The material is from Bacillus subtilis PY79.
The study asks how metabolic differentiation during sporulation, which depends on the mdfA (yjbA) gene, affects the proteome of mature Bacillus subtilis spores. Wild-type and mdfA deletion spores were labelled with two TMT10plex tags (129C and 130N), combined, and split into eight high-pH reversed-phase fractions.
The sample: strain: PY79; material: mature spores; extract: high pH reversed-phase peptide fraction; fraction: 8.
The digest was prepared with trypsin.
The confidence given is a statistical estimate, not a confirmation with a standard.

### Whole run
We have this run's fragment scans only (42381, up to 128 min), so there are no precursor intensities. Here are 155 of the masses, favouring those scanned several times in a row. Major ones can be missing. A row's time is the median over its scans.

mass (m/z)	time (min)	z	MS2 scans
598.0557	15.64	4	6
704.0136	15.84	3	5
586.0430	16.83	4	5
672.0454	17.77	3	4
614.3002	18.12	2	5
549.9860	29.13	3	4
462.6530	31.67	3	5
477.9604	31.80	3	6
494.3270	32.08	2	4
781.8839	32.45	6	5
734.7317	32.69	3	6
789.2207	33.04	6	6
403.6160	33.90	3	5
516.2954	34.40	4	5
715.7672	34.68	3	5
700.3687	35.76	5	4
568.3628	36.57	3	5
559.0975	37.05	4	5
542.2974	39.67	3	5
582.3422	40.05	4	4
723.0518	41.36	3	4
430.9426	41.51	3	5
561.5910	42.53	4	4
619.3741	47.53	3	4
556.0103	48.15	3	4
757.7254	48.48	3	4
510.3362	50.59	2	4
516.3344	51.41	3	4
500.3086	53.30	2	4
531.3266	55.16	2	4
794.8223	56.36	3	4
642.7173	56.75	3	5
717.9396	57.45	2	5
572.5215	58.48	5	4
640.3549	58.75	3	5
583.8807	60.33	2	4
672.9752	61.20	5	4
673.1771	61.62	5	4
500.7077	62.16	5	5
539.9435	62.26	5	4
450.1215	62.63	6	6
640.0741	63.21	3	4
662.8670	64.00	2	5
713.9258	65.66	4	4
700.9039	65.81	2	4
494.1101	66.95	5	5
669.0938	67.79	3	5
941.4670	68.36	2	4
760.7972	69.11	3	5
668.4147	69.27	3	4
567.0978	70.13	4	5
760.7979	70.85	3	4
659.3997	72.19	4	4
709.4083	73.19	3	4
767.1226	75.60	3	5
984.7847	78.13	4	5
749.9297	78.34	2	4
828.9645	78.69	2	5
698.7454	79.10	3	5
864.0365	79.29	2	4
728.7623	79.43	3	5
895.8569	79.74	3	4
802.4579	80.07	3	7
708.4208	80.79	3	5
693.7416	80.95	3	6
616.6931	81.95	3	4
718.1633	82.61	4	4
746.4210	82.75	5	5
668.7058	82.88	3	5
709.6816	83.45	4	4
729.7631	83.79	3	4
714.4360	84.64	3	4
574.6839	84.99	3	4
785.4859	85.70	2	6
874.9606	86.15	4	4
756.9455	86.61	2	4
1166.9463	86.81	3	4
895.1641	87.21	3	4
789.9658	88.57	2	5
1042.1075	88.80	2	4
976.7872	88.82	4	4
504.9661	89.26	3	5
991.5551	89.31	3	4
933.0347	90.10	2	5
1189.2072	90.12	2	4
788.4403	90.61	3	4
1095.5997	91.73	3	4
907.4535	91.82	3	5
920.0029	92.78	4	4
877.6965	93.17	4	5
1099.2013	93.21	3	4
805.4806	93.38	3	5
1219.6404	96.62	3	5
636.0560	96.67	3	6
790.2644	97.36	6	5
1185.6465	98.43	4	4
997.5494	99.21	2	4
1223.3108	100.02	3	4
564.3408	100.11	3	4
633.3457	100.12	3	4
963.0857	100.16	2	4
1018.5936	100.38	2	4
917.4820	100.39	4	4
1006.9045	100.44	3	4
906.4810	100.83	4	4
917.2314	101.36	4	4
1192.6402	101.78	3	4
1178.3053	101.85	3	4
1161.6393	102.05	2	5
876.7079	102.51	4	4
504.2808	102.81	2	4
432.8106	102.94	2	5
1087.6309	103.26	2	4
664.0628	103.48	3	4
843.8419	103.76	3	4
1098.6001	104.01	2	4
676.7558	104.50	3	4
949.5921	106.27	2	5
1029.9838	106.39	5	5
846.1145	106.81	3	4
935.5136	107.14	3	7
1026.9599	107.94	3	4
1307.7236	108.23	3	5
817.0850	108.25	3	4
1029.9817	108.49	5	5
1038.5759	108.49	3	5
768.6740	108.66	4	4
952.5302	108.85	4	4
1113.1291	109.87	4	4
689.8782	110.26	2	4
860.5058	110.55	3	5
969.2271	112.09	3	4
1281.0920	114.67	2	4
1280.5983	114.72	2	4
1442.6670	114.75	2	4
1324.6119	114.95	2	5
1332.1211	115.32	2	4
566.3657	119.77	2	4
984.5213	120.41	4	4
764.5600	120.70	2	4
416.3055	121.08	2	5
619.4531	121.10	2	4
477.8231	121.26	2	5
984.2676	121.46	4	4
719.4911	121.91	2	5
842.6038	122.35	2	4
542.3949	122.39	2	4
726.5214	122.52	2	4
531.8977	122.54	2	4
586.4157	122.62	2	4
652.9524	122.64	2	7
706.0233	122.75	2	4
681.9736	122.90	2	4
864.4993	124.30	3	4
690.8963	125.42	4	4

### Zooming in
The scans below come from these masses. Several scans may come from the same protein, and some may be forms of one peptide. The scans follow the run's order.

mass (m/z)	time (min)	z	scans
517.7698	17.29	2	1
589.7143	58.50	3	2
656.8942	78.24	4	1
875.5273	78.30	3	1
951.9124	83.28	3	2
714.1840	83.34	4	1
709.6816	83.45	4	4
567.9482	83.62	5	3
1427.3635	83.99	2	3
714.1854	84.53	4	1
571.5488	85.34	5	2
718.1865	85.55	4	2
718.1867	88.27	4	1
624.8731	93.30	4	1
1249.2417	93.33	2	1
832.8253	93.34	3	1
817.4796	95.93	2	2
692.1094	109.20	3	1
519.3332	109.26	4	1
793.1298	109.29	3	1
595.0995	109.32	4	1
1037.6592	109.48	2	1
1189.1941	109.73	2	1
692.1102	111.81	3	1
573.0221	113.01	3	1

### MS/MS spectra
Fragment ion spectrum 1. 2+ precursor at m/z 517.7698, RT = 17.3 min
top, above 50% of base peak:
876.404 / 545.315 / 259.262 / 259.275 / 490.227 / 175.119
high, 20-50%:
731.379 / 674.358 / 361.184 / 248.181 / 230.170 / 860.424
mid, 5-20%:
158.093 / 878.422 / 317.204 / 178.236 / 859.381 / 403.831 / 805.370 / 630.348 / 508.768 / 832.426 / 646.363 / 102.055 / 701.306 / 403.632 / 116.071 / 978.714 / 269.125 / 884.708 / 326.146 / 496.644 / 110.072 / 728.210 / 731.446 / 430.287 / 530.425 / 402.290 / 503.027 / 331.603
Ions assigned: 175.119 = y1+ +R, 361.184 = y3+ +GE, 490.227 = y4+ +E, 317.204 = b1+ +[TMT6plex]-S, 430.287 = b2+ +L, 545.315 = b3+ +D, 674.358 = b4+ +E, 731.379 = b5+ +G, 860.424 = b6+ +E, 158.093 = y1-NH3+, 701.306 = y6-NH3+, 402.290 = a2+, 646.363 = a4+, 832.426 = a6+, 508.768 = parent-H2O++, 102.055 = imm. E, 230.170 = whole tag
Plausible peptides:
#1 [TMT6plex]-SLDEGER, very high, 99%

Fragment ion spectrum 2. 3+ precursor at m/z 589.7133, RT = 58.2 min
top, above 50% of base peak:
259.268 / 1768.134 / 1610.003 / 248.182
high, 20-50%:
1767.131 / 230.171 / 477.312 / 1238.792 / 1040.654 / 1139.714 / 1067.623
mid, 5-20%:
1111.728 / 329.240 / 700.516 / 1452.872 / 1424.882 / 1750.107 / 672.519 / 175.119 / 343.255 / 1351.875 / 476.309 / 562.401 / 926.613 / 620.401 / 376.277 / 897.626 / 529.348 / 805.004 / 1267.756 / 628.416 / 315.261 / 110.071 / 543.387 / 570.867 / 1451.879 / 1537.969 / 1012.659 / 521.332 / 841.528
Ions assigned: 175.119 = y1+ +R, 529.348 = y5+, 628.416 = y6+ +V, 841.528 = y8+ +NV, 1067.623 = y10+ +PE, 1424.882 = y11+ +K[TMT6plex], 343.255 = b1+ +[TMT6plex]-I, 700.516 = b2+ +K[TMT6plex], 926.613 = b4+ +PE, 1040.654 = b5+ +N, 1139.714 = b6+ +V, 1238.792 = b7+ +V, 1351.875 = b8+ +I, 315.261 = a1+, 672.519 = a2+, 1012.659 = a5+, 1111.728 = a6+, 1767.131 = parent+, 230.171 = whole tag, 1768.134 = parent+ isotope
Plausible peptides:
#1 [TMT6plex]-IK[TMT6plex]PENVVIIGAR, very high, 99%

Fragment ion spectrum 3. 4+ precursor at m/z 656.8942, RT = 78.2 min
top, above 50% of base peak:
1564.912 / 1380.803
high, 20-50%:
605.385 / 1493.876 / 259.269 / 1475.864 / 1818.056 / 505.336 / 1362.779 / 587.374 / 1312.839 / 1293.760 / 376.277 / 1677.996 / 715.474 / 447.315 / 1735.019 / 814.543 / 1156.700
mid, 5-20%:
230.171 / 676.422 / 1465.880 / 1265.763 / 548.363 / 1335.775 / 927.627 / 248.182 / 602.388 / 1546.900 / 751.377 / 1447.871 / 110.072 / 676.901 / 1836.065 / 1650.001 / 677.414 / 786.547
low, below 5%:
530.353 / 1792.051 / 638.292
Ions assigned: 376.277 = y1+ +K[TMT6plex], 447.315 = y2+ +A, 548.363 = y3+ +T, 605.385 = y4+ +G, 676.422 = y5+ +A, 505.336 = b2+ +K[TMT6plex]F, 602.388 = b3+ +P, 715.474 = b4+ +L, 814.543 = b5+ +V, 927.627 = b6+ +L, 1156.700 = b9+ +GGD, 1293.760 = b10+ +H, 1493.876 = b12+ +SI, 1564.912 = b13+ +A, 1677.996 = b14+ +I, 1735.019 = b15+ +G, 1836.065 = b16+ +T, 530.353 = y3-H2O+, 587.374 = y4-H2O+, 1362.779 = b11-H2O+, 1475.864 = b12-H2O+, 1546.900 = b13-H2O+, 1818.056 = b16-H2O+, 786.547 = a5+, 1265.763 = a10+, 1465.880 = a12+, 1650.001 = a14+, 110.072 = imm. H, 230.171 = whole tag
Plausible peptides:
#1 K[TMT6plex]FPLVLGGDHSIAIGTLAGTAK[TMT6plex], very high, 99%

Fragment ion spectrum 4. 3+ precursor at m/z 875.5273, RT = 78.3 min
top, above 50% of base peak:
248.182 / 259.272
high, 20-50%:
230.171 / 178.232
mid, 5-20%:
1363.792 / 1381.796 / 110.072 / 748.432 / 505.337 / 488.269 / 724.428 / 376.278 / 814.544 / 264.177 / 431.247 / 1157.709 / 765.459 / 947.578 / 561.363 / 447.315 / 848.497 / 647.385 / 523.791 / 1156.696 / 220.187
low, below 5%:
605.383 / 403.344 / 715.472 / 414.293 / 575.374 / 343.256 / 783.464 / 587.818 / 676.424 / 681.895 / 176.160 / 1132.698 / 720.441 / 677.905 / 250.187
The same neutral mass as scan 3, in a different charge state and at about the same time. A modification may sit on another residue here, which would move the fragments between the two sites. Shared peaks include that scan's b2+, b4+, b5+, b9+, y1+, y2+, y4+ and y5+.
Ions assigned: 376.278 = y1+ +K[TMT6plex], 447.315 = y2+ +A, 605.383 = y4+ +GT, 676.424 = y5+ +A, 947.578 = y8+ +GTL, 505.337 = b2+ +[TMT6plex]-KF, 715.472 = b4+ +PL, 814.544 = b5+ +V, 1156.696 = b9+, 647.385 = b10++ +H, 681.895 = b11-H2O++, 110.072 = imm. H, 230.171 = whole tag, 1157.709 = b9+ isotope
Plausible peptides:
#1 [TMT6plex]-KFPLVLGGDHSIAIGTLAGTAK[TMT6plex], low, 55%
#2 K[TMT6plex]FPLVLGGDHSIAIGTLAGTAK[TMT6plex], very low, 35%
These differ only in where the modification sits.

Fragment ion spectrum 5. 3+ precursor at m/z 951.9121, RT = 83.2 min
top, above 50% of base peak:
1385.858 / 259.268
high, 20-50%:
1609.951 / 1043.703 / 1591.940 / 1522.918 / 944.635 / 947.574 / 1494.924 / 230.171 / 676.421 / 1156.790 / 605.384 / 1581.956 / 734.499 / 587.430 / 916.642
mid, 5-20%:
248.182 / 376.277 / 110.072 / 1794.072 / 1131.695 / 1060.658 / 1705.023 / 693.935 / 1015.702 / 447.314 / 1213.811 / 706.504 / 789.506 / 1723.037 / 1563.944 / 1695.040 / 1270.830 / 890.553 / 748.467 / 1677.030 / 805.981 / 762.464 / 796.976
Against scan 3, the neutral mass is about 229.17 Da heavier. Shared peaks include that scan's y1+, y2+, y4+ and y5+. Shifted by that mass: that scan's b2+ to 734.499, b4+ to 944.635, b5+ to 1043.703, b6+ to 1156.790, b9+ to 1385.858.
Ions assigned: 376.277 = y1+ +K[TMT6plex], 447.314 = y2+ +A, 605.384 = y4+ +GT, 676.421 = y5+ +A, 789.506 = y6+ +L, 890.553 = y7+ +T, 947.574 = y8+ +G, 1060.658 = y9+ +I, 1131.695 = y10+ +A, 587.430 = b1+ +[TMT6plex]-K[TMT6plex], 734.499 = b2+ +F, 944.635 = b4+ +PL, 1043.703 = b5+ +V, 1156.790 = b6+ +L, 1213.811 = b7+ +G, 1270.830 = b8+ +G, 1385.858 = b9+ +D, 1522.918 = b10+ +H, 1609.951 = b11+ +S, 1723.037 = b12+ +I, 1794.072 = b13+ +A, 1591.940 = b11-H2O+, 1705.023 = b12-H2O+, 706.504 = a2+, 916.642 = a4+, 1494.924 = a10+, 1581.956 = a11+, 1695.040 = a12+, 110.072 = imm. H, 230.171 = whole tag
Plausible peptides:
#1 [TMT6plex]-K[TMT6plex]FPLVLGGDHSIAIGTLAGTAK[TMT6plex], very high, 99%

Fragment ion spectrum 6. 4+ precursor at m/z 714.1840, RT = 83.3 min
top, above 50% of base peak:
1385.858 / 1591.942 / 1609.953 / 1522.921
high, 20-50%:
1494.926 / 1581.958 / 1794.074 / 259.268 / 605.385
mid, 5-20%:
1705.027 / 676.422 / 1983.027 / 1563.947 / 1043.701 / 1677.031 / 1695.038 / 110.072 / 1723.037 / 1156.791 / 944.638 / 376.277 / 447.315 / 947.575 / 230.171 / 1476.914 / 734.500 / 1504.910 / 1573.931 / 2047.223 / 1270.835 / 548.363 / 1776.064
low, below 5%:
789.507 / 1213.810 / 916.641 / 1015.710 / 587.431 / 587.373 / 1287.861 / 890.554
The same neutral mass as scan 5, at another charge and at about the same time. Shared peaks include that scan's b13+, y1+, y2+, y4+, y5+, y6+, y7+ and y8+.
Ions assigned: 376.277 = y1+ +K[TMT6plex], 447.315 = y2+ +A, 548.363 = y3+ +T, 605.385 = y4+ +G, 676.422 = y5+ +A, 789.507 = y6+ +L, 890.554 = y7+ +T, 947.575 = y8+ +G, 587.431 = b1+ +[TMT6plex]-K[TMT6plex], 734.500 = b2+ +F, 944.638 = b4+ +PL, 1043.701 = b5+ +V, 1156.791 = b6+ +L, 1213.810 = b7+ +G, 1270.835 = b8+ +G, 1385.858 = b9+ +D, 1522.921 = b10+ +H, 1609.953 = b11+ +S, 1723.037 = b12+ +I, 1794.074 = b13+ +A, 587.373 = y4-H2O+, 1504.910 = b10-H2O+, 1591.942 = b11-H2O+, 1705.027 = b12-H2O+, 1776.064 = b13-H2O+, 2047.223 = b16-H2O+, 916.641 = a4+, 1015.710 = a5+, 1494.926 = a10+, 1581.958 = a11+, 1695.038 = a12+, 110.072 = imm. H, 230.171 = whole tag
Plausible peptides:
#1 [TMT6plex]-K[TMT6plex]FPLVLGGDHSIAIGTLAGTAK[TMT6plex], very high, 99%

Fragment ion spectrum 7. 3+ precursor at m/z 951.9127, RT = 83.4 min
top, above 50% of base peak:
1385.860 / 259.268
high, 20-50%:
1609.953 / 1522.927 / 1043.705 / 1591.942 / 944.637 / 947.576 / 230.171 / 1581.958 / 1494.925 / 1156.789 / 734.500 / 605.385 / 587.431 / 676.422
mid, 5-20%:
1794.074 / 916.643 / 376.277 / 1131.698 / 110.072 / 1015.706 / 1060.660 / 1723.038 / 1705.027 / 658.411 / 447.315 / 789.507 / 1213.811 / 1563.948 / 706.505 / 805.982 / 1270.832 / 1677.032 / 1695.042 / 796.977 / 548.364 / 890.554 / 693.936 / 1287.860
The same precursor as scan 5 and at about the same time. Shared peaks include that scan's y2+, y4+, y5+, y6+, y7+, y8+, y9+ and y10+.
Ions assigned: 376.277 = y1+ +K[TMT6plex], 447.315 = y2+ +A, 548.364 = y3+ +T, 605.385 = y4+ +G, 676.422 = y5+ +A, 789.507 = y6+ +L, 890.554 = y7+ +T, 947.576 = y8+ +G, 1060.660 = y9+ +I, 1131.698 = y10+ +A, 587.431 = b1+ +[TMT6plex]-K[TMT6plex], 734.500 = b2+ +F, 944.637 = b4+ +PL, 1043.705 = b5+ +V, 1156.789 = b6+ +L, 1213.811 = b7+ +G, 1270.832 = b8+ +G, 1385.860 = b9+ +D, 1522.927 = b10+ +H, 1609.953 = b11+ +S, 1723.038 = b12+ +I, 1794.074 = b13+ +A, 658.411 = y5-H2O+, 1591.942 = b11-H2O+, 1705.027 = b12-H2O+, 706.505 = a2+, 916.643 = a4+, 1015.706 = a5+, 1494.925 = a10+, 1581.958 = a11+, 1695.042 = a12+, 110.072 = imm. H, 230.171 = whole tag
Plausible peptides:
#1 [TMT6plex]-K[TMT6plex]FPLVLGGDHSIAIGTLAGTAK[TMT6plex], very high, 99%

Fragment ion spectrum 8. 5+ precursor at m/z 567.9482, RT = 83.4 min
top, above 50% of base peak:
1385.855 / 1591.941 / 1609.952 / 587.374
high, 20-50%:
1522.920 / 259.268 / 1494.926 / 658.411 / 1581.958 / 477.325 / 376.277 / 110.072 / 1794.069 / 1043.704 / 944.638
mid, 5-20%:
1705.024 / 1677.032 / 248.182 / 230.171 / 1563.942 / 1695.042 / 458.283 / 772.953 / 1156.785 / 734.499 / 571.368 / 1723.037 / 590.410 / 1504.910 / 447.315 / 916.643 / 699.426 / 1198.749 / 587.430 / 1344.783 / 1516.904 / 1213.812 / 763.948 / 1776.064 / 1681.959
Relative to scan 6, this peptide measures about 18.00 Da lighter. Recurring here: that scan's b7+, b9+, b10+, b11+, b12+, b13+, y1+ and y2+. Shifted by that mass: scan 6's y4+ to 587.374, y5+ to 658.411.
Ions assigned: 376.277 = y1+ +K[TMT6plex], 447.315 = y2+ +A, 587.374 = y4+ +GT[Dehydrated], 658.411 = y5+ +A, 587.430 = b1+ +[TMT6plex]-K[TMT6plex], 734.499 = b2+ +F, 944.638 = b4+ +PL, 1043.704 = b5+ +V, 1156.785 = b6+ +L, 1213.812 = b7+ +G, 1385.855 = b9+ +GD, 1522.920 = b10+ +H, 1609.952 = b11+ +S, 1723.037 = b12+ +I, 1794.069 = b13+ +A, 1504.910 = b10-H2O+, 1591.941 = b11-H2O+, 1705.024 = b12-H2O+, 1776.064 = b13-H2O+, 916.643 = a4+, 1494.926 = a10+, 1581.958 = a11+, 1695.042 = a12+, 110.072 = imm. H, 230.171 = whole tag
Plausible peptides:
#1 [TMT6plex]-K[TMT6plex]FPLVLGGDHSIAIGTLAGT[Dehydrated]AK[TMT6plex], high, 90%

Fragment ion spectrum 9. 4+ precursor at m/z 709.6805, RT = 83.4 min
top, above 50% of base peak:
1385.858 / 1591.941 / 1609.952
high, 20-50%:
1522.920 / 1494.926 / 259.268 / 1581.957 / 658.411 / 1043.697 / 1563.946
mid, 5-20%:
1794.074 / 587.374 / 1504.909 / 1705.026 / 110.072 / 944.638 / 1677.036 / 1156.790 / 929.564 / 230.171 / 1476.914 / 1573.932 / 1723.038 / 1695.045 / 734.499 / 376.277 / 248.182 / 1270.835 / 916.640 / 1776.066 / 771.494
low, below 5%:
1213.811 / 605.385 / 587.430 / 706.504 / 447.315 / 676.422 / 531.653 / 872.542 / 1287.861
The same neutral mass and time as scan 8, whose b9+, b10+, b11+, b12+, b13+, y2+, y4+ and y5+ recur. So it is probably the same peptide, though this scan can't settle it alone.
Ions assigned: nothing assigned
Plausible peptides: not identified

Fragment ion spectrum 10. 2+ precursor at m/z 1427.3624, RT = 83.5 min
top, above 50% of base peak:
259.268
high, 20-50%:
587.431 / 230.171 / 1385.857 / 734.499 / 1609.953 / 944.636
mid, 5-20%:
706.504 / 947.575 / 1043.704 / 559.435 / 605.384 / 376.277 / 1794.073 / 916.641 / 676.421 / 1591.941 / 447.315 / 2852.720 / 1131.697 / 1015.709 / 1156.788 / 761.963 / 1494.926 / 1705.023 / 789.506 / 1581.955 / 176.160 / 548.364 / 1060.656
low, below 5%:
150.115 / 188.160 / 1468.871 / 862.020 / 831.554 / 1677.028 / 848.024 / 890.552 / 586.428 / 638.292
Same neutral mass as scan 6, in a different charge state and at about the same time. Shared peaks include that scan's y1+, y2+, y3+, y4+, y5+, y6+, y7+ and y8+.
Ions assigned: 376.277 = y1+ +K[TMT6plex], 447.315 = y2+ +A, 548.364 = y3+ +T, 605.384 = y4+ +G, 676.421 = y5+ +A, 789.506 = y6+ +L, 890.552 = y7+ +T, 947.575 = y8+ +G, 1060.656 = y9+ +I, 1131.697 = y10+ +A, 1468.871 = y13+ +HSI, 587.431 = b1+ +[TMT6plex]-K[TMT6plex], 734.499 = b2+ +F, 831.554 = b3+ +P, 944.636 = b4+ +L, 1043.704 = b5+ +V, 1156.788 = b6+ +L, 1385.857 = b9+ +GGD, 1609.953 = b11+ +HS, 862.020 = b12++ +I, 1794.073 = b13+ +A, 1591.941 = b11-H2O+, 1705.023 = b12-H2O+, 559.435 = a1+, 706.504 = a2+, 916.641 = a4+, 1015.709 = a5+, 1581.955 = a11+, 230.171 = whole tag
Plausible peptides:
#1 [TMT6plex]-K[TMT6plex]FPLVLGGDHSIAIGTLAGTAK[TMT6plex], very high, 99%

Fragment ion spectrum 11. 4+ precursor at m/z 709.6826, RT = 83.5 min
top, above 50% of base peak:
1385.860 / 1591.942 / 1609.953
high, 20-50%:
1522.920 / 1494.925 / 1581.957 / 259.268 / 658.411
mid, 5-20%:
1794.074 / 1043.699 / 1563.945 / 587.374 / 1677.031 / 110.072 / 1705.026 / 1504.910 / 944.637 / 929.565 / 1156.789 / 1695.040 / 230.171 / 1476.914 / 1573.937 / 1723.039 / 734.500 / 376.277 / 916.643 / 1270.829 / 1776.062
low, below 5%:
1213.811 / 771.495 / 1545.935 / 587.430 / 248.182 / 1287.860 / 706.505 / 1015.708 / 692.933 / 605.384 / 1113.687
Same neutral mass as scan 8, in a different charge state and at about the same time. Shared peaks include that scan's b9+, b10+, b11+, b12+, b13+, y1+, y4+ and y5+.
Ions assigned: 376.277 = y1+ +K[TMT6plex], 587.374 = y4+ +GT[Dehydrated]A, 658.411 = y5+ +A, 771.495 = y6+ +L, 929.565 = y8+ +GT, 1113.687 = y10+ +AI, 587.430 = b1+ +[TMT6plex]-K[TMT6plex], 734.500 = b2+ +F, 944.637 = b4+ +PL, 1043.699 = b5+ +V, 1156.789 = b6+ +L, 1213.811 = b7+ +G, 1270.829 = b8+ +G, 1385.860 = b9+ +D, 1522.920 = b10+ +H, 1609.953 = b11+ +S, 1723.039 = b12+ +I, 1794.074 = b13+ +A, 1504.910 = b10-H2O+, 1591.942 = b11-H2O+, 1705.026 = b12-H2O+, 1776.062 = b13-H2O+, 706.505 = a2+, 916.643 = a4+, 1015.708 = a5+, 1494.925 = a10+, 1581.957 = a11+, 1695.040 = a12+, 110.072 = imm. H, 230.171 = whole tag
Plausible peptides:
#1 [TMT6plex]-K[TMT6plex]FPLVLGGDHSIAIGTLAGT[Dehydrated]AK[TMT6plex], high, 85%

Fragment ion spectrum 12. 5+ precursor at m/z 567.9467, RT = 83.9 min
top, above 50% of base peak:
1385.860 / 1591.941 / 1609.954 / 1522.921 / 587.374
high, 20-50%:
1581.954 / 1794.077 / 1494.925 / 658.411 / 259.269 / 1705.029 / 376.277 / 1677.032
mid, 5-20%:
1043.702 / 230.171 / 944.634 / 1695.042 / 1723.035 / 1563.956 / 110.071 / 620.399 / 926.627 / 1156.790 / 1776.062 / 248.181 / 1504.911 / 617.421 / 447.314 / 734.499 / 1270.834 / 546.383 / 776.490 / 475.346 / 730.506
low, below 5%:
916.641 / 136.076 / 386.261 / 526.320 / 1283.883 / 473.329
The same neutral mass as scan 11, in a different charge state and at about the same time. Shared peaks include that scan's b9+, b10+, b11+, b12+, b13+, y1+, y4+ and y5+.
Ions assigned: 376.277 = y1+ +K[TMT6plex], 447.314 = y2+ +A, 587.374 = y4+ +GT[Dehydrated], 658.411 = y5+ +A, 734.499 = b2+ +[TMT6plex]-K[TMT6plex]F, 944.634 = b4+ +PL, 1043.702 = b5+ +V, 1156.790 = b6+ +L, 1270.834 = b8+ +GG, 1385.860 = b9+ +D, 1522.921 = b10+ +H, 1609.954 = b11+ +S, 1723.035 = b12+ +I, 1794.077 = b13+ +A, 926.627 = b4-H2O+, 1504.911 = b10-H2O+, 1591.941 = b11-H2O+, 1705.029 = b12-H2O+, 1776.062 = b13-H2O+, 916.641 = a4+, 1494.925 = a10+, 1581.954 = a11+, 1695.042 = a12+, 110.071 = imm. H, 230.171 = whole tag
Plausible peptides:
#1 [TMT6plex]-K[TMT6plex]FPLVLGGDHSIAIGTLAGT[Dehydrated]AK[TMT6plex], high, 85%

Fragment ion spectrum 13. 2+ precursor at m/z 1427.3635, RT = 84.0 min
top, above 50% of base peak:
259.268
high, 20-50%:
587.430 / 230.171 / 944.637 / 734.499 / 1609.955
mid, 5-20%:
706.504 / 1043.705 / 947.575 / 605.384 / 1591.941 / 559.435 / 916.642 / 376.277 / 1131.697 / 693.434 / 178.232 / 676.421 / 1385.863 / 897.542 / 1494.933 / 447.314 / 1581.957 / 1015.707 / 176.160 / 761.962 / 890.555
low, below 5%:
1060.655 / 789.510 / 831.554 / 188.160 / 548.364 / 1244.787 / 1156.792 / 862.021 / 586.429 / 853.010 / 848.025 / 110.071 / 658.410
The same neutral mass as scan 5, at another charge. The peaks in common include scan 5's y2+, y4+, y5+, y6+, y7+, y8+, y9+ and y10+.
Ions assigned: 376.277 = y1+ +K[TMT6plex], 447.314 = y2+ +A, 548.364 = y3+ +T, 605.384 = y4+ +G, 676.421 = y5+ +A, 789.510 = y6+ +L, 890.555 = y7+ +T, 947.575 = y8+ +G, 1060.655 = y9+ +I, 1131.697 = y10+ +A, 1244.787 = y11+ +I, 587.430 = b1+ +[TMT6plex]-K[TMT6plex], 734.499 = b2+ +F, 831.554 = b3+ +P, 944.637 = b4+ +L, 1043.705 = b5+ +V, 1156.792 = b6+ +L, 1385.863 = b9+ +GGD, 1609.955 = b11+ +HS, 862.021 = b12++ +I, 897.542 = b13++ +A, 658.410 = y5-H2O+, 1591.941 = b11-H2O+, 853.010 = b12-H2O++, 559.435 = a1+, 706.504 = a2+, 916.642 = a4+, 1015.707 = a5+, 1581.957 = a11+, 110.071 = imm. H, 230.171 = whole tag
Plausible peptides:
#1 [TMT6plex]-K[TMT6plex]FPLVLGGDHSIAIGTLAGTAK[TMT6plex], very high, 99%

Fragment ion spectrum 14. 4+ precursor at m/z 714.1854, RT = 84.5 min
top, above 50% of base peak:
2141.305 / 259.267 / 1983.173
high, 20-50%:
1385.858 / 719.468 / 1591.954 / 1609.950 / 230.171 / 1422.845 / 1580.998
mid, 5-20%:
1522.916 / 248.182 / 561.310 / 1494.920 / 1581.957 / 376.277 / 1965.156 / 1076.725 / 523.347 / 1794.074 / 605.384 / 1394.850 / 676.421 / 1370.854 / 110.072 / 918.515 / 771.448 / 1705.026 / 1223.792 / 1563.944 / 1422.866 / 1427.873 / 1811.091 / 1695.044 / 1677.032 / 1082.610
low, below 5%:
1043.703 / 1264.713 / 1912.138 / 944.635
Same neutral mass as scan 13, at another charge. The peaks in common include that scan's b4+, b5+, b9+, b11+, y1+, y4+ and y5+.
Ions assigned: 376.277 = y1+ +K[TMT6plex], 605.384 = y4+ +GTA, 676.421 = y5+ +A, 944.635 = b4+, 1043.703 = b5+ +V, 1385.858 = b9+, 1522.916 = b10+ +H, 1609.950 = b11+ +S, 1794.074 = b13+ +IA, 1705.026 = b12-H2O+, 1494.920 = a10+, 1581.957 = a11+, 110.072 = imm. H, 230.171 = whole tag
Plausible peptides:
#1 [TMT6plex]-K[TMT6plex]FPLVLGGDHSIAIGTLAGTAK[TMT6plex], high, 90%
Probably co-isolated: [TMT6plex]-TTEPLFFK[TMT6plex]PVFK[TMT6plex], charge 3, m/z 714.44; its peaks: 523.347 = y2+, 561.310 = b3+, 719.468 = y4+, 771.448 = b5+, 918.515 = b6+, 1076.725 = y5+, 1223.792 = y6+, 1370.854 = y7+, 1422.845 = b8+, 1580.998 = y9+, 1811.091 = y11+

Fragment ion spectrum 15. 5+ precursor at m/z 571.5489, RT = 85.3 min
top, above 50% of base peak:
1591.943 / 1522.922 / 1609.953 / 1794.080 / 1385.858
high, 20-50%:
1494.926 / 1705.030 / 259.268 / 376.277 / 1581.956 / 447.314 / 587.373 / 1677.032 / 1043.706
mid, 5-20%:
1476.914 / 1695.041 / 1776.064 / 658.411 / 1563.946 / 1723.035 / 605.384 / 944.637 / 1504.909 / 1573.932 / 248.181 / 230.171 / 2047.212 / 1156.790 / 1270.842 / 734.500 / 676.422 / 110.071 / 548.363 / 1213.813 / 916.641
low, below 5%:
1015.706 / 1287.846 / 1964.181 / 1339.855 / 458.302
The same neutral mass as scan 6, in a different charge state, but 2 min later. Shared peaks include scan 6's b11+, b12+, b13+, y1+, y2+, y3+, y4+ and y5+.
Ions assigned: 376.277 = y1+ +K[TMT6plex], 447.314 = y2+ +A, 548.363 = y3+ +T, 605.384 = y4+ +G, 676.422 = y5+ +A, 734.500 = b2+ +[TMT6plex]-K[TMT6plex]F, 944.637 = b4+ +PL, 1043.706 = b5+ +V, 1156.790 = b6+ +L, 1213.813 = b7+ +G, 1270.842 = b8+ +G, 1385.858 = b9+ +D, 1522.922 = b10+ +H, 1609.953 = b11+ +S, 1723.035 = b12+ +I, 1794.080 = b13+ +A, 1964.181 = b15+ +IG, 587.373 = y4-H2O+, 658.411 = y5-H2O+, 1504.909 = b10-H2O+, 1591.943 = b11-H2O+, 1705.030 = b12-H2O+, 1776.064 = b13-H2O+, 2047.212 = b16-H2O+, 916.641 = a4+, 1015.706 = a5+, 1494.926 = a10+, 1581.956 = a11+, 1695.041 = a12+, 110.071 = imm. H, 230.171 = whole tag
Plausible peptides:
#1 [TMT6plex]-K[TMT6plex]FPLVLGGDHSIAIGTLAGTAK[TMT6plex], very high, 99%

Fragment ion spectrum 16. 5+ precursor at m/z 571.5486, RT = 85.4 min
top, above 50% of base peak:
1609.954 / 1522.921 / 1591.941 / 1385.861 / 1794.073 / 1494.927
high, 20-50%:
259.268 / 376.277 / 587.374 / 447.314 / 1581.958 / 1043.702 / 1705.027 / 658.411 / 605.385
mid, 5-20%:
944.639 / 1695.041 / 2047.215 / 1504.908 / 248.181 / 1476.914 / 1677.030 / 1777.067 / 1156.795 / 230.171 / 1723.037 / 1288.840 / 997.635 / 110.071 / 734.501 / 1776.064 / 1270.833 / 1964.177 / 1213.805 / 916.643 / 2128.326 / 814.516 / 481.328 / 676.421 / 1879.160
Same neutral mass as scan 6, at another charge, but 2 min later. The peaks in common include that scan's b10+, b11+, b12+, b13+, y1+, y2+, y4+ and y5+.
Ions assigned: 376.277 = y1+ +K[TMT6plex], 447.314 = y2+ +A, 605.385 = y4+ +GT, 676.421 = y5+ +A, 734.501 = b2+ +[TMT6plex]-K[TMT6plex]F, 944.639 = b4+ +PL, 1043.702 = b5+ +V, 1156.795 = b6+ +L, 1213.805 = b7+ +G, 1270.833 = b8+ +G, 1385.861 = b9+ +D, 1522.921 = b10+ +H, 1609.954 = b11+ +S, 1723.037 = b12+ +I, 1794.073 = b13+ +A, 1964.177 = b15+ +IG, 587.374 = y4-H2O+, 658.411 = y5-H2O+, 1504.908 = b10-H2O+, 1591.941 = b11-H2O+, 1705.027 = b12-H2O+, 1776.064 = b13-H2O+, 2047.215 = b16-H2O+, 916.643 = a4+, 1494.927 = a10+, 1581.958 = a11+, 1695.041 = a12+, 110.071 = imm. H, 230.171 = whole tag, 1777.067 = b13-H2O+ isotope
Plausible peptides:
#1 [TMT6plex]-K[TMT6plex]FPLVLGGDHSIAIGTLAGTAK[TMT6plex], very high, 99%

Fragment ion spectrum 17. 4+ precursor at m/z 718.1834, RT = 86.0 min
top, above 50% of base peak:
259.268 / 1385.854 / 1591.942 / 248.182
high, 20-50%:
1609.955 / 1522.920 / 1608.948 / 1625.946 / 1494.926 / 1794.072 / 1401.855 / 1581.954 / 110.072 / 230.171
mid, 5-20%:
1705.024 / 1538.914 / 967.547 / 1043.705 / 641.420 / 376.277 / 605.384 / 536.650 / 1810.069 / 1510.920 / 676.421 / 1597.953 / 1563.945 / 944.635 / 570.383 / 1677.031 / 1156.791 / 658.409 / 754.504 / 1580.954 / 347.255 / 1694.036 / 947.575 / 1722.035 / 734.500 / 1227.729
Compared with scan 7, the neutral mass is about 15.99 Da heavier. Recurring here: scan 7's b4+, b5+, b6+, b9+, y1+, y4+, y5+ and y8+. Shifted by that mass: that scan's b10+ to 1538.914, b11+ to 1625.946, b13+ to 1810.069.
Ions assigned: 376.277 = y1+ +K[TMT6plex], 605.384 = y4+ +GTA, 676.421 = y5+ +A, 947.575 = y8+ +GTL, 734.500 = b2+ +[TMT6plex]-K[TMT6plex]F, 944.635 = b4+ +PL, 1043.705 = b5+ +V, 1156.791 = b6+ +L, 1385.854 = b9+ +GGD, 1538.914 = b10+ +H[Oxidation], 1625.946 = b11+ +S, 1810.069 = b13+ +IA, 658.409 = y5-H2O+, 570.383 = b6-NH3++, 1510.920 = a10+, 1597.953 = a11+, 110.072 = imm. H, 230.171 = whole tag
Plausible peptides:
#1 [TMT6plex]-K[TMT6plex]FPLVLGGDH[Oxidation]SIAIGTLAGTAK[TMT6plex], moderate, 65%

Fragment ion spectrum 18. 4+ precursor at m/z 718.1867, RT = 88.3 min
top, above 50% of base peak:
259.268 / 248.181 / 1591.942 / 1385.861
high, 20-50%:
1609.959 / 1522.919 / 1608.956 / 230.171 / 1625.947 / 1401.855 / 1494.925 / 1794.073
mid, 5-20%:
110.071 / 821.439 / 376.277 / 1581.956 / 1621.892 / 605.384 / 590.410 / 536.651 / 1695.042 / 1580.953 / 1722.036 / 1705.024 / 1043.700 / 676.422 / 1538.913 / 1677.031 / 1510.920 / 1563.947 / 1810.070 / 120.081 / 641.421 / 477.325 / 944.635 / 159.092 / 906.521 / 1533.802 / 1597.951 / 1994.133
Ions assigned: 376.277 = y1+ +K[TMT6plex], 605.384 = y4+ +GTA, 676.422 = y5+ +A, 944.635 = b4+, 1043.700 = b5+ +V, 1385.861 = b9+, 1538.913 = b10+ +H[Oxidation], 1625.947 = b11+ +S, 1810.070 = b13+ +IA, 1510.920 = a10+, 1597.951 = a11+, 110.071 = imm. H, 120.081 = imm. F, 230.171 = whole tag
Plausible peptides:
#1 [TMT6plex]-K[TMT6plex]FPLVLGGDH[Oxidation]SIAIGTLAGTAK[TMT6plex], very low, 35%

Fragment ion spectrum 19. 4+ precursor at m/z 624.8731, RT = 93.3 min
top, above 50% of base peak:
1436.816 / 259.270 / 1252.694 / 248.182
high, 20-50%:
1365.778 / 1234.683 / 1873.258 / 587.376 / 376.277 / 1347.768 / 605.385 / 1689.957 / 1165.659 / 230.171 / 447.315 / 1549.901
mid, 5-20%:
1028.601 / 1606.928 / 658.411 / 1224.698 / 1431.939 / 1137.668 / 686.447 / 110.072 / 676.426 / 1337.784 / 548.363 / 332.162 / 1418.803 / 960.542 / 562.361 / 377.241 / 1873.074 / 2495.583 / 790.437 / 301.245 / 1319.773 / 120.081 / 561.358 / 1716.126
Relative to scan 3, the neutral mass is about 128.08 Da lighter. Recurring here: that scan's y1+, y2+, y3+, y4+ and y5+. Shifted by that mass: scan 3's b4+ to 587.376 (b3+ here), b5+ to 686.447 (b4+ here), b9+ to 1028.601 (b8+ here), b10+ to 1165.659 (b9+ here), b12+ to 1365.778 (b11+ here).
Ions assigned: 376.277 = y1+ +K[TMT6plex], 447.315 = y2+ +A, 548.363 = y3+ +T, 605.385 = y4+ +G, 676.426 = y5+ +A, 377.241 = b1+ +[TMT6plex]-F, 587.376 = b3+ +PL, 686.447 = b4+ +V, 1028.601 = b8+, 1165.659 = b9+ +H, 1252.694 = b10+ +S, 1365.778 = b11+ +I, 1436.816 = b12+ +A, 1549.901 = b13+ +I, 1606.928 = b14+ +G, 658.411 = y5-H2O+, 1234.683 = b10-H2O+, 1347.768 = b11-H2O+, 1418.803 = b12-H2O+, 1689.957 = b15-H2O+, 1137.668 = a9+, 1224.698 = a10+, 1337.784 = a11+, 110.072 = imm. H, 120.081 = imm. F, 230.171 = whole tag
Plausible peptides:
#1 [TMT6plex]-FPLVLGGDHSIAIGTLAGTAK[TMT6plex], very high, 99%

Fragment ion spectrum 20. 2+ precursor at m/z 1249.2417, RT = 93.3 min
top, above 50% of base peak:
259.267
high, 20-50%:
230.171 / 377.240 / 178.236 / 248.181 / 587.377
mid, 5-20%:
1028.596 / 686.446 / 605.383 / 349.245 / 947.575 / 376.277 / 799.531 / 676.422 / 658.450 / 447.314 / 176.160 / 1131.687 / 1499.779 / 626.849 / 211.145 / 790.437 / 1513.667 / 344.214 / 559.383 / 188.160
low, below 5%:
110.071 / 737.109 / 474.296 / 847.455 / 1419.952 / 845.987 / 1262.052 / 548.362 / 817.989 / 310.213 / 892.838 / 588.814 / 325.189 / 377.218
Ions assigned: 376.277 = y1+ +K[TMT6plex], 447.314 = y2+ +A, 548.362 = y3+ +T, 605.383 = y4+ +G, 676.422 = y5+ +A, 947.575 = y8+ +GTL, 1131.687 = y10+ +AI, 377.240 = b1+ +[TMT6plex]-F, 474.296 = b2+ +P, 587.377 = b3+ +L, 686.446 = b4+ +V, 799.531 = b5+ +L, 1028.596 = b8+ +GGD, 626.849 = b10++ +HS, 349.245 = a1+, 559.383 = a3+, 658.450 = a4+, 211.145 = internal PL, 310.213 = internal PLV, 110.071 = imm. H, 230.171 = whole tag
Plausible peptides:
#1 [TMT6plex]-FPLVLGGDHSIAIGTLAGTAK[TMT6plex] isolated at M+1, very high, 99%

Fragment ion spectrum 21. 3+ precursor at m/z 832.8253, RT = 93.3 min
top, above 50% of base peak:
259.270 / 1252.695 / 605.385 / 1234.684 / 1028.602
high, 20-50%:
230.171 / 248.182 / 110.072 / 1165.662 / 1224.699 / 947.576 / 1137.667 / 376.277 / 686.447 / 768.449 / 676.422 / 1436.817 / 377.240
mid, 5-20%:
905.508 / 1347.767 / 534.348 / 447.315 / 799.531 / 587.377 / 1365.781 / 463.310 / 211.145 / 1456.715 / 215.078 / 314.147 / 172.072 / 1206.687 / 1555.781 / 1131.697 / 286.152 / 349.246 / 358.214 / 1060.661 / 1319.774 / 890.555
The same neutral mass as scan 19, at another charge and at about the same time. Shared peaks include scan 19's b9+, b10+, b11+, b12+, y1+, y2+, y4+ and y5+.
Ions assigned: 376.277 = y1+ +K[TMT6plex], 447.315 = y2+ +A, 605.385 = y4+ +GT, 676.422 = y5+ +A, 890.555 = y7+ +TL, 947.576 = y8+ +G, 1060.661 = y9+ +I, 1131.697 = y10+ +A, 377.240 = b1+ +[TMT6plex]-F, 587.377 = b3+ +PL, 686.447 = b4+ +V, 799.531 = b5+ +L, 1028.602 = b8+ +GGD, 1165.662 = b9+ +H, 1252.695 = b10+ +S, 1365.781 = b11+ +I, 1436.817 = b12+ +A, 1234.684 = b10-H2O+, 1347.767 = b11-H2O+, 349.246 = a1+, 1137.667 = a9+, 1224.699 = a10+, 211.145 = internal PL, 110.072 = imm. H, 230.171 = whole tag
Plausible peptides:
#1 [TMT6plex]-FPLVLGGDHSIAIGTLAGTAK[TMT6plex], very high, 99%

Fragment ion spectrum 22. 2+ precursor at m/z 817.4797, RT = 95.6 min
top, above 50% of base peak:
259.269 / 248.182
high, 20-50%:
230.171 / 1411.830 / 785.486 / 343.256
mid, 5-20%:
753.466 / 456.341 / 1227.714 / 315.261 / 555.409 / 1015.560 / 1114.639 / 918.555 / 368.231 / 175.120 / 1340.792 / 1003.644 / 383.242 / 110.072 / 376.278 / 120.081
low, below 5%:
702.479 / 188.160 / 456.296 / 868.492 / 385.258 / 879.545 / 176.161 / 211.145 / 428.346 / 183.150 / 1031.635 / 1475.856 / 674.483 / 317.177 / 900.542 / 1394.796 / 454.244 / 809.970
Ions assigned: 175.120 = y1+ +R, 385.258 = y3+ +PL, 456.296 = y4+ +A, 343.256 = b1+ +[TMT6plex]-L, 456.341 = b2+ +L, 555.409 = b3+ +V, 702.479 = b4+ +F, 918.555 = b6+ +DT, 1031.635 = b7+ +I, 368.231 = y3-NH3+, 753.466 = y7-CH4SO+, 868.492 = y8-CH4SO+, 1015.560 = y9-CH4SO+, 1227.714 = y11-CH4SO+, 900.542 = b6-H2O+, 315.261 = a1+, 428.346 = a2+, 674.483 = a4+, 1003.644 = a7+, 785.486 = parent-CH4SO++, 120.081 = imm. F, 230.171 = whole tag
Plausible peptides:
#1 [TMT6plex]-LLVFDTIM[Oxidation]APLR, very high, 99%

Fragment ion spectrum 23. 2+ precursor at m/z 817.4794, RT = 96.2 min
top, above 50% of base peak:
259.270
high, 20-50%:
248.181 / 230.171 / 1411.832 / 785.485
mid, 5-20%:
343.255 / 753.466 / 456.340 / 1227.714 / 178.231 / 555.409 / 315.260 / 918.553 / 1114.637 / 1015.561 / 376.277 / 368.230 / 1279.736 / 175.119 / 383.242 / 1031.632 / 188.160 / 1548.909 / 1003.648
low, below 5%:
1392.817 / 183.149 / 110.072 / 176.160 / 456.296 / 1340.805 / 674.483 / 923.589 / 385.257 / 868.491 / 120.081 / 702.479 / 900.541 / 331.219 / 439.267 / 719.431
Same precursor as scan 22. The peaks in common include that scan's b2+, b3+, b4+, b6+, b7+, y1+, y3+ and y4+.
Ions assigned: 175.119 = y1+ +R, 385.257 = y3+ +PL, 456.296 = y4+ +A, 343.255 = b1+ +[TMT6plex]-L, 456.340 = b2+ +L, 555.409 = b3+ +V, 702.479 = b4+ +F, 918.553 = b6+ +DT, 1031.632 = b7+ +I, 368.230 = y3-NH3+, 439.267 = y4-NH3+, 753.466 = y7-CH4SO+, 868.491 = y8-CH4SO+, 1015.561 = y9-CH4SO+, 1114.637 = y10-CH4SO+, 1227.714 = y11-CH4SO+, 900.541 = b6-H2O+, 315.260 = a1+, 674.483 = a4+, 1003.648 = a7+, 785.485 = parent-CH4SO++, 120.081 = imm. F, 230.171 = whole tag
Plausible peptides:
#1 [TMT6plex]-LLVFDTIM[Oxidation]APLR, very high, 99%

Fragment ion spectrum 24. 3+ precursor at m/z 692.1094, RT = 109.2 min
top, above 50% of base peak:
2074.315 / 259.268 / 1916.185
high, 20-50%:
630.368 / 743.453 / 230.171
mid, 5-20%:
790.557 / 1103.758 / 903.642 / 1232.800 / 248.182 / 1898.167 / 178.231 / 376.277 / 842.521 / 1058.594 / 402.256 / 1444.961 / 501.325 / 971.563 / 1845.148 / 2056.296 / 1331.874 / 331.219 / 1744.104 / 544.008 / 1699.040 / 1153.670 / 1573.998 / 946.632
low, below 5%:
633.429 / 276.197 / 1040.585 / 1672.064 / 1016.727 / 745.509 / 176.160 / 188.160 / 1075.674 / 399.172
Ions assigned: 376.277 = y1+ +K[TMT6plex], 790.557 = y3+ +GK[TMT6plex], 903.642 = y4+ +L, 1016.727 = y5+ +L, 1103.758 = y6+ +S, 1232.800 = y7+ +E, 1331.874 = y8+ +V, 1444.961 = y9+ +L, 1573.998 = y10+ +E, 1744.104 = y12+ +AV, 331.219 = b1+ +[TMT6plex]-T, 402.256 = b2+ +A, 501.325 = b3+ +V, 630.368 = b4+ +E, 743.453 = b5+ +L, 842.521 = b6+ +V, 971.563 = b7+ +E, 1058.594 = b8+ +S, 1699.040 = b12+, 1040.585 = b8-H2O+, 1153.670 = b9-H2O+, 2074.315 = parent+, 230.171 = whole tag
Plausible peptides:
#1 [TMT6plex]-TAVELVESLLGK[TMT6plex]K[TMT6plex], very high, 99%

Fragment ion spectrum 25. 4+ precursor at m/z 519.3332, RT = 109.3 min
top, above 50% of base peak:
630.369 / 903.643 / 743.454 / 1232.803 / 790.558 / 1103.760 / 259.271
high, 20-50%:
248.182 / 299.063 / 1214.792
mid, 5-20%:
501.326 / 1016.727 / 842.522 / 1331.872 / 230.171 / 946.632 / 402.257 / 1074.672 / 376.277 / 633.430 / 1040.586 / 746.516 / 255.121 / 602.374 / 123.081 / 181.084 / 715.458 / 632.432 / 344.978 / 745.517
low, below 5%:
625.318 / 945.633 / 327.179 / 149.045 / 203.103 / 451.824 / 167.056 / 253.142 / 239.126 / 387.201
The same neutral mass as scan 24, in a different charge state and at about the same time. Shared peaks include that scan's b6+, y1+, y3+, y4+, y5+, y6+, y7+ and y8+.
Ions assigned: 376.277 = y1+ +K[TMT6plex], 790.558 = y3+ +GK[TMT6plex], 903.643 = y4+ +L, 1016.727 = y5+ +L, 1103.760 = y6+ +S, 1232.803 = y7+ +E, 1331.872 = y8+ +V, 402.257 = b2+ +[TMT6plex]-TA, 501.326 = b3+ +V, 630.369 = b4+ +E, 743.454 = b5+ +L, 842.522 = b6+ +V, 1214.792 = y7-H2O+, 1040.586 = b8-H2O+, 602.374 = a4+, 715.458 = a5+, 230.171 = whole tag
Plausible peptides:
#1 [TMT6plex]-TAVELVESLLGK[TMT6plex]K[TMT6plex], very high, 99%

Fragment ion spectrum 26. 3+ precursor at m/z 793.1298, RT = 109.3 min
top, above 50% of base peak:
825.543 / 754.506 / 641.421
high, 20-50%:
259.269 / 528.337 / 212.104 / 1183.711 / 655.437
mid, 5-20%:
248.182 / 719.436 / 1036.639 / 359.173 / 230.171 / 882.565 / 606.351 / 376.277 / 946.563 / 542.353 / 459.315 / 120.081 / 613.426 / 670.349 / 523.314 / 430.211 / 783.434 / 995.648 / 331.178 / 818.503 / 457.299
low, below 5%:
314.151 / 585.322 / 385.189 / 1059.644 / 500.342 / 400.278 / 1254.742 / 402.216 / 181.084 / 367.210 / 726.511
Ions assigned: 376.277 = y1+ +K[TMT6plex], 523.314 = y2+ +M[Oxidation], 670.349 = y3+ +M[Oxidation], 783.434 = y4+ +L, 400.278 = b2+ +[TMT6plex]-GI, 457.299 = b3+ +G, 528.337 = b4+ +A, 641.421 = b5+ +I, 754.506 = b6+ +I, 825.543 = b7+ +A, 1036.639 = b9+ +PN, 1183.711 = b10+ +F, 1254.742 = b11+ +A, 459.315 = y2-CH4SO+, 606.351 = y3-CH4SO+, 719.436 = y4-CH4SO+, 818.503 = y5-CH4SO+, 946.563 = y7-CH4SO+, 1059.644 = y8-CH4SO+, 500.342 = a4+, 613.426 = a5+, 726.511 = a6+, 212.104 = internal PN, 359.173 = internal PNF, 430.211 = internal APNF, 120.081 = imm. F, 230.171 = whole tag
Plausible peptides:
#1 [TMT6plex]-GIGAIIAPNFALGAVLM[Oxidation]M[Oxidation]K[TMT6plex], very high, 99%

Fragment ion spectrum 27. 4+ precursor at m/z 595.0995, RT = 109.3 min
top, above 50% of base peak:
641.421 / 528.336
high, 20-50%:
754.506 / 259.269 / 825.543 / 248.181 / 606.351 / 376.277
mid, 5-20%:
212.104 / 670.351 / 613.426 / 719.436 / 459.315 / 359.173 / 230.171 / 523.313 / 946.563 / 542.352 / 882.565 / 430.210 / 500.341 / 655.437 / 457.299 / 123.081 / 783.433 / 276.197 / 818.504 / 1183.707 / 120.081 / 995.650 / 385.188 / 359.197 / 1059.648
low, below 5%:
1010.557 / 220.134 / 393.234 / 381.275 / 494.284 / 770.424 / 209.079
The same neutral mass as scan 26, at another charge and at about the same time. The peaks in common include scan 26's b5+, b6+, b7+, b10+, y1+, y2+, y3+ and y4+.
Ions assigned: 376.277 = y1+ +K[TMT6plex], 523.313 = y2+ +M[Oxidation], 670.351 = y3+ +M[Oxidation], 783.433 = y4+ +L, 1010.557 = y7+ +GAV, 457.299 = b3+ +[TMT6plex]-GIG, 528.336 = b4+ +A, 641.421 = b5+ +I, 754.506 = b6+ +I, 825.543 = b7+ +A, 1183.707 = b10+ +PNF, 459.315 = y2-CH4SO+, 606.351 = y3-CH4SO+, 719.436 = y4-CH4SO+, 818.504 = y5-CH4SO+, 946.563 = y7-CH4SO+, 1059.648 = y8-CH4SO+, 500.341 = a4+, 613.426 = a5+, 212.104 = internal PN, 359.173 = internal PNF, 430.210 = internal APNF, 120.081 = imm. F, 230.171 = whole tag
Plausible peptides:
#1 [TMT6plex]-GIGAIIAPNFALGAVLM[Oxidation]M[Oxidation]K[TMT6plex], very high, 99%

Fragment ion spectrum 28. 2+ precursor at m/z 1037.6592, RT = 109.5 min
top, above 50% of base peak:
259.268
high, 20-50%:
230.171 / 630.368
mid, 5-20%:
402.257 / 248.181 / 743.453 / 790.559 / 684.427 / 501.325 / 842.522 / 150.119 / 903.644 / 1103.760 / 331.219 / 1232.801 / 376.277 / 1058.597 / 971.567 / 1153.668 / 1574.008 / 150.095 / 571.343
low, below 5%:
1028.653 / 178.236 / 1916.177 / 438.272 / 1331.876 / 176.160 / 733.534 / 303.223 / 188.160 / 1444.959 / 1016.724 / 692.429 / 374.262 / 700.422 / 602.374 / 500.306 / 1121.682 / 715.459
The same neutral mass as scan 25, in a different charge state and at about the same time. The peaks in common include that scan's b6+, y1+, y3+, y4+, y5+, y6+, y7+ and y8+.
Ions assigned: 376.277 = y1+ +K[TMT6plex], 733.534 = y2+ +K[TMT6plex], 790.559 = y3+ +G, 903.644 = y4+ +L, 1016.724 = y5+ +L, 1103.760 = y6+ +S, 1232.801 = y7+ +E, 1331.876 = y8+ +V, 1444.959 = y9+ +L, 1574.008 = y10+ +E, 331.219 = b1+ +[TMT6plex]-T, 402.257 = b2+ +A, 501.325 = b3+ +V, 630.368 = b4+ +E, 743.453 = b5+ +L, 842.522 = b6+ +V, 971.567 = b7+ +E, 1058.597 = b8+ +S, 1153.668 = b9-H2O+, 303.223 = a1+, 374.262 = a2+, 602.374 = a4+, 715.459 = a5+, 1028.653 = parent-H2O++, 230.171 = whole tag
Plausible peptides:
#1 [TMT6plex]-TAVELVESLLGK[TMT6plex]K[TMT6plex], very high, 99%

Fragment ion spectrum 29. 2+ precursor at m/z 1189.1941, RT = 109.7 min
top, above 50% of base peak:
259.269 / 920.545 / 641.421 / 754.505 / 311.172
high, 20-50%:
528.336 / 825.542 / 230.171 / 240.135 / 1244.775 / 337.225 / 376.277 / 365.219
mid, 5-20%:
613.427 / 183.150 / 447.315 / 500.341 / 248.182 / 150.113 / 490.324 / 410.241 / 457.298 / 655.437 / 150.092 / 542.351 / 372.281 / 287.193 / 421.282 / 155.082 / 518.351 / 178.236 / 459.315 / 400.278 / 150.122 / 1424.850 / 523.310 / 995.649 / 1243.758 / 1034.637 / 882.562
The same neutral mass as scan 27, in a different charge state and at about the same time. Shared peaks include that scan's b3+, b4+, b5+, b6+, b7+, y1+ and y2+.
Ions assigned: 376.277 = y1+ +K[TMT6plex], 523.310 = y2+ +M[Oxidation], 287.193 = b1+ +[TMT6plex]-G, 400.278 = b2+ +I, 457.298 = b3+ +G, 528.336 = b4+ +A, 641.421 = b5+ +I, 754.505 = b6+ +I, 825.542 = b7+ +A, 1424.850 = b13+, 459.315 = y2-CH4SO+, 372.281 = a2+, 500.341 = a4+, 613.427 = a5+, 230.171 = whole tag
Plausible peptides:
#1 [TMT6plex]-GIGAIIAPNFALGAVLM[Oxidation]M[Oxidation]K[TMT6plex], very high, 99%

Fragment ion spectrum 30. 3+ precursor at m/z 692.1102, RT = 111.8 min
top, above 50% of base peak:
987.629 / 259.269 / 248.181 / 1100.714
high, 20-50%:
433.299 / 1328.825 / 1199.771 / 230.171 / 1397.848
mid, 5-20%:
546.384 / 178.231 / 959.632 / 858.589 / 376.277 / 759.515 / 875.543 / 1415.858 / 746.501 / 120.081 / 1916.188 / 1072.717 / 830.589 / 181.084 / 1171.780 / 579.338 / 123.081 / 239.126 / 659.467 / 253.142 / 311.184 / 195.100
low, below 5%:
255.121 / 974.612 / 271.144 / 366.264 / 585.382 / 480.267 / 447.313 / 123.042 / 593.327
Ions assigned: 376.277 = y1+ +K[TMT6plex], 433.299 = y2+ +G, 546.384 = y3+ +L, 659.467 = y4+ +L, 746.501 = y5+ +S, 875.543 = y6+ +E, 974.612 = y7+ +V, 759.515 = b3+ +[TMT6plex]-K[TMT6plex]TA, 858.589 = b4+ +V, 987.629 = b5+ +E, 1100.714 = b6+ +L, 1199.771 = b7+ +V, 1328.825 = b8+ +E, 1415.858 = b9+ +S, 1397.848 = b9-H2O+, 830.589 = a4+, 959.632 = a5+, 1072.717 = a6+, 1171.780 = a7+, 230.171 = whole tag
Plausible peptides:
#1 [TMT6plex]-K[TMT6plex]TAVELVESLLGK[TMT6plex], very high, 99%

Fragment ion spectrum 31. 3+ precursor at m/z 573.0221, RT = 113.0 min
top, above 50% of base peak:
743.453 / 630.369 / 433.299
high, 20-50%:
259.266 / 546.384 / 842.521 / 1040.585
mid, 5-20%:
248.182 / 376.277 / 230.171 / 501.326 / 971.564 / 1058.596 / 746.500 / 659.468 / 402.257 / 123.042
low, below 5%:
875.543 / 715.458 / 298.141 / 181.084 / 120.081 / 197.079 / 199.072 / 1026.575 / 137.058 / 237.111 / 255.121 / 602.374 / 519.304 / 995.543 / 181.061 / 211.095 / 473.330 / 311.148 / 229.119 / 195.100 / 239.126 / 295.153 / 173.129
Relative to scan 25, this peptide measures about 357.26 Da lighter. Recurring here: scan 25's b2+, b3+, b4+, b5+, b6+ and y1+. Shifted by that mass: that scan's y3+ to 433.299 (y2+ here), y4+ to 546.384 (y3+ here), y5+ to 659.468 (y4+ here), y6+ to 746.500 (y5+ here), y7+ to 875.543 (y6+ here).
Ions assigned: 376.277 = y1+ +K[TMT6plex], 433.299 = y2+ +G, 546.384 = y3+ +L, 659.468 = y4+ +L, 746.500 = y5+ +S, 875.543 = y6+ +E, 402.257 = b2+ +[TMT6plex]-TA, 501.326 = b3+ +V, 630.369 = b4+ +E, 743.453 = b5+ +L, 842.521 = b6+ +V, 971.564 = b7+ +E, 1058.596 = b8+ +S, 1040.585 = b8-H2O+, 473.330 = a3+, 602.374 = a4+, 715.458 = a5+, 229.119 = internal VE, 230.171 = whole tag
Plausible peptides:
#1 [TMT6plex]-TAVELVESLLGK[TMT6plex], very high, 99%

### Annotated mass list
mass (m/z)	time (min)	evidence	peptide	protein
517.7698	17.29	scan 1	[TMT6plex]-SLDEGER	rocF
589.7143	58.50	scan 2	[TMT6plex]-IK[TMT6plex]PENVVIIGAR	rocF
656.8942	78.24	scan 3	K[TMT6plex]FPLVLGGDHSIAIGTLAGTAK[TMT6plex]	rocF
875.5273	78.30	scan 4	[TMT6plex]-KFPLVLGGDHSIAIGTLAGTAK[TMT6plex] (site uncertain)	rocF
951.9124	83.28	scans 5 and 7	[TMT6plex]-K[TMT6plex]FPLVLGGDHSIAIGTLAGTAK[TMT6plex]	rocF
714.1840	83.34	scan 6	[TMT6plex]-K[TMT6plex]FPLVLGGDHSIAIGTLAGTAK[TMT6plex]	rocF
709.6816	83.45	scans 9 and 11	[TMT6plex]-K[TMT6plex]FPLVLGGDHSIAIGTLAGT[Dehydrated]AK[TMT6plex]	rocF
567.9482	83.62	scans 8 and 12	[TMT6plex]-K[TMT6plex]FPLVLGGDHSIAIGTLAGT[Dehydrated]AK[TMT6plex]	rocF
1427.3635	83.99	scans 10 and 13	[TMT6plex]-K[TMT6plex]FPLVLGGDHSIAIGTLAGTAK[TMT6plex]	rocF
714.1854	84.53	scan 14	[TMT6plex]-K[TMT6plex]FPLVLGGDHSIAIGTLAGTAK[TMT6plex]	rocF
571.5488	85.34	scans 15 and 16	[TMT6plex]-K[TMT6plex]FPLVLGGDHSIAIGTLAGTAK[TMT6plex]	rocF
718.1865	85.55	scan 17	[TMT6plex]-K[TMT6plex]FPLVLGGDH[Oxidation]SIAIGTLAGTAK[TMT6plex] (uncertain)	rocF, if the peptide is right
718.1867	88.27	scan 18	[TMT6plex]-K[TMT6plex]FPLVLGGDH[Oxidation]SIAIGTLAGTAK[TMT6plex] (only a guess)	rocF, if the peptide is right
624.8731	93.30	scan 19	[TMT6plex]-FPLVLGGDHSIAIGTLAGTAK[TMT6plex]	rocF
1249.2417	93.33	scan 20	[TMT6plex]-FPLVLGGDHSIAIGTLAGTAK[TMT6plex] isolated at M+1	rocF
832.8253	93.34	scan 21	[TMT6plex]-FPLVLGGDHSIAIGTLAGTAK[TMT6plex]	rocF
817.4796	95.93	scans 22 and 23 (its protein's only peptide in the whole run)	[TMT6plex]-LLVFDTIM[Oxidation]APLR	yjcA (rests on one peptide)
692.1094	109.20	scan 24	[TMT6plex]-TAVELVESLLGK[TMT6plex]K[TMT6plex]	rocF
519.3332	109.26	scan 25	[TMT6plex]-TAVELVESLLGK[TMT6plex]K[TMT6plex]	rocF
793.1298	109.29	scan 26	[TMT6plex]-GIGAIIAPNFALGAVLM[Oxidation]M[Oxidation]K[TMT6plex]	a variant or close relative of dapB
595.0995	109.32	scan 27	[TMT6plex]-GIGAIIAPNFALGAVLM[Oxidation]M[Oxidation]K[TMT6plex]	a variant or close relative of dapB
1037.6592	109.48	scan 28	[TMT6plex]-TAVELVESLLGK[TMT6plex]K[TMT6plex]	rocF
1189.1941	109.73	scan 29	[TMT6plex]-GIGAIIAPNFALGAVLM[Oxidation]M[Oxidation]K[TMT6plex]	a variant or close relative of dapB
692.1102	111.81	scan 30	[TMT6plex]-K[TMT6plex]TAVELVESLLGK[TMT6plex]	rocF
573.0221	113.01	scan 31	[TMT6plex]-TAVELVESLLGK[TMT6plex]	rocF

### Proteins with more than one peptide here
- Scans 1, 2, 3, 4, 5, 6, 7, 8, 10, 11, 12, 13, 14, 15, 16, 19, 20, 21, 24, 25, 28, 30 and 31: 7 peptides of Arginase (rocF, P39138). These scans cover residues 88-109, 162-180 and 281-294 of its 296 residues. Scans 17 and 18 may belong here too.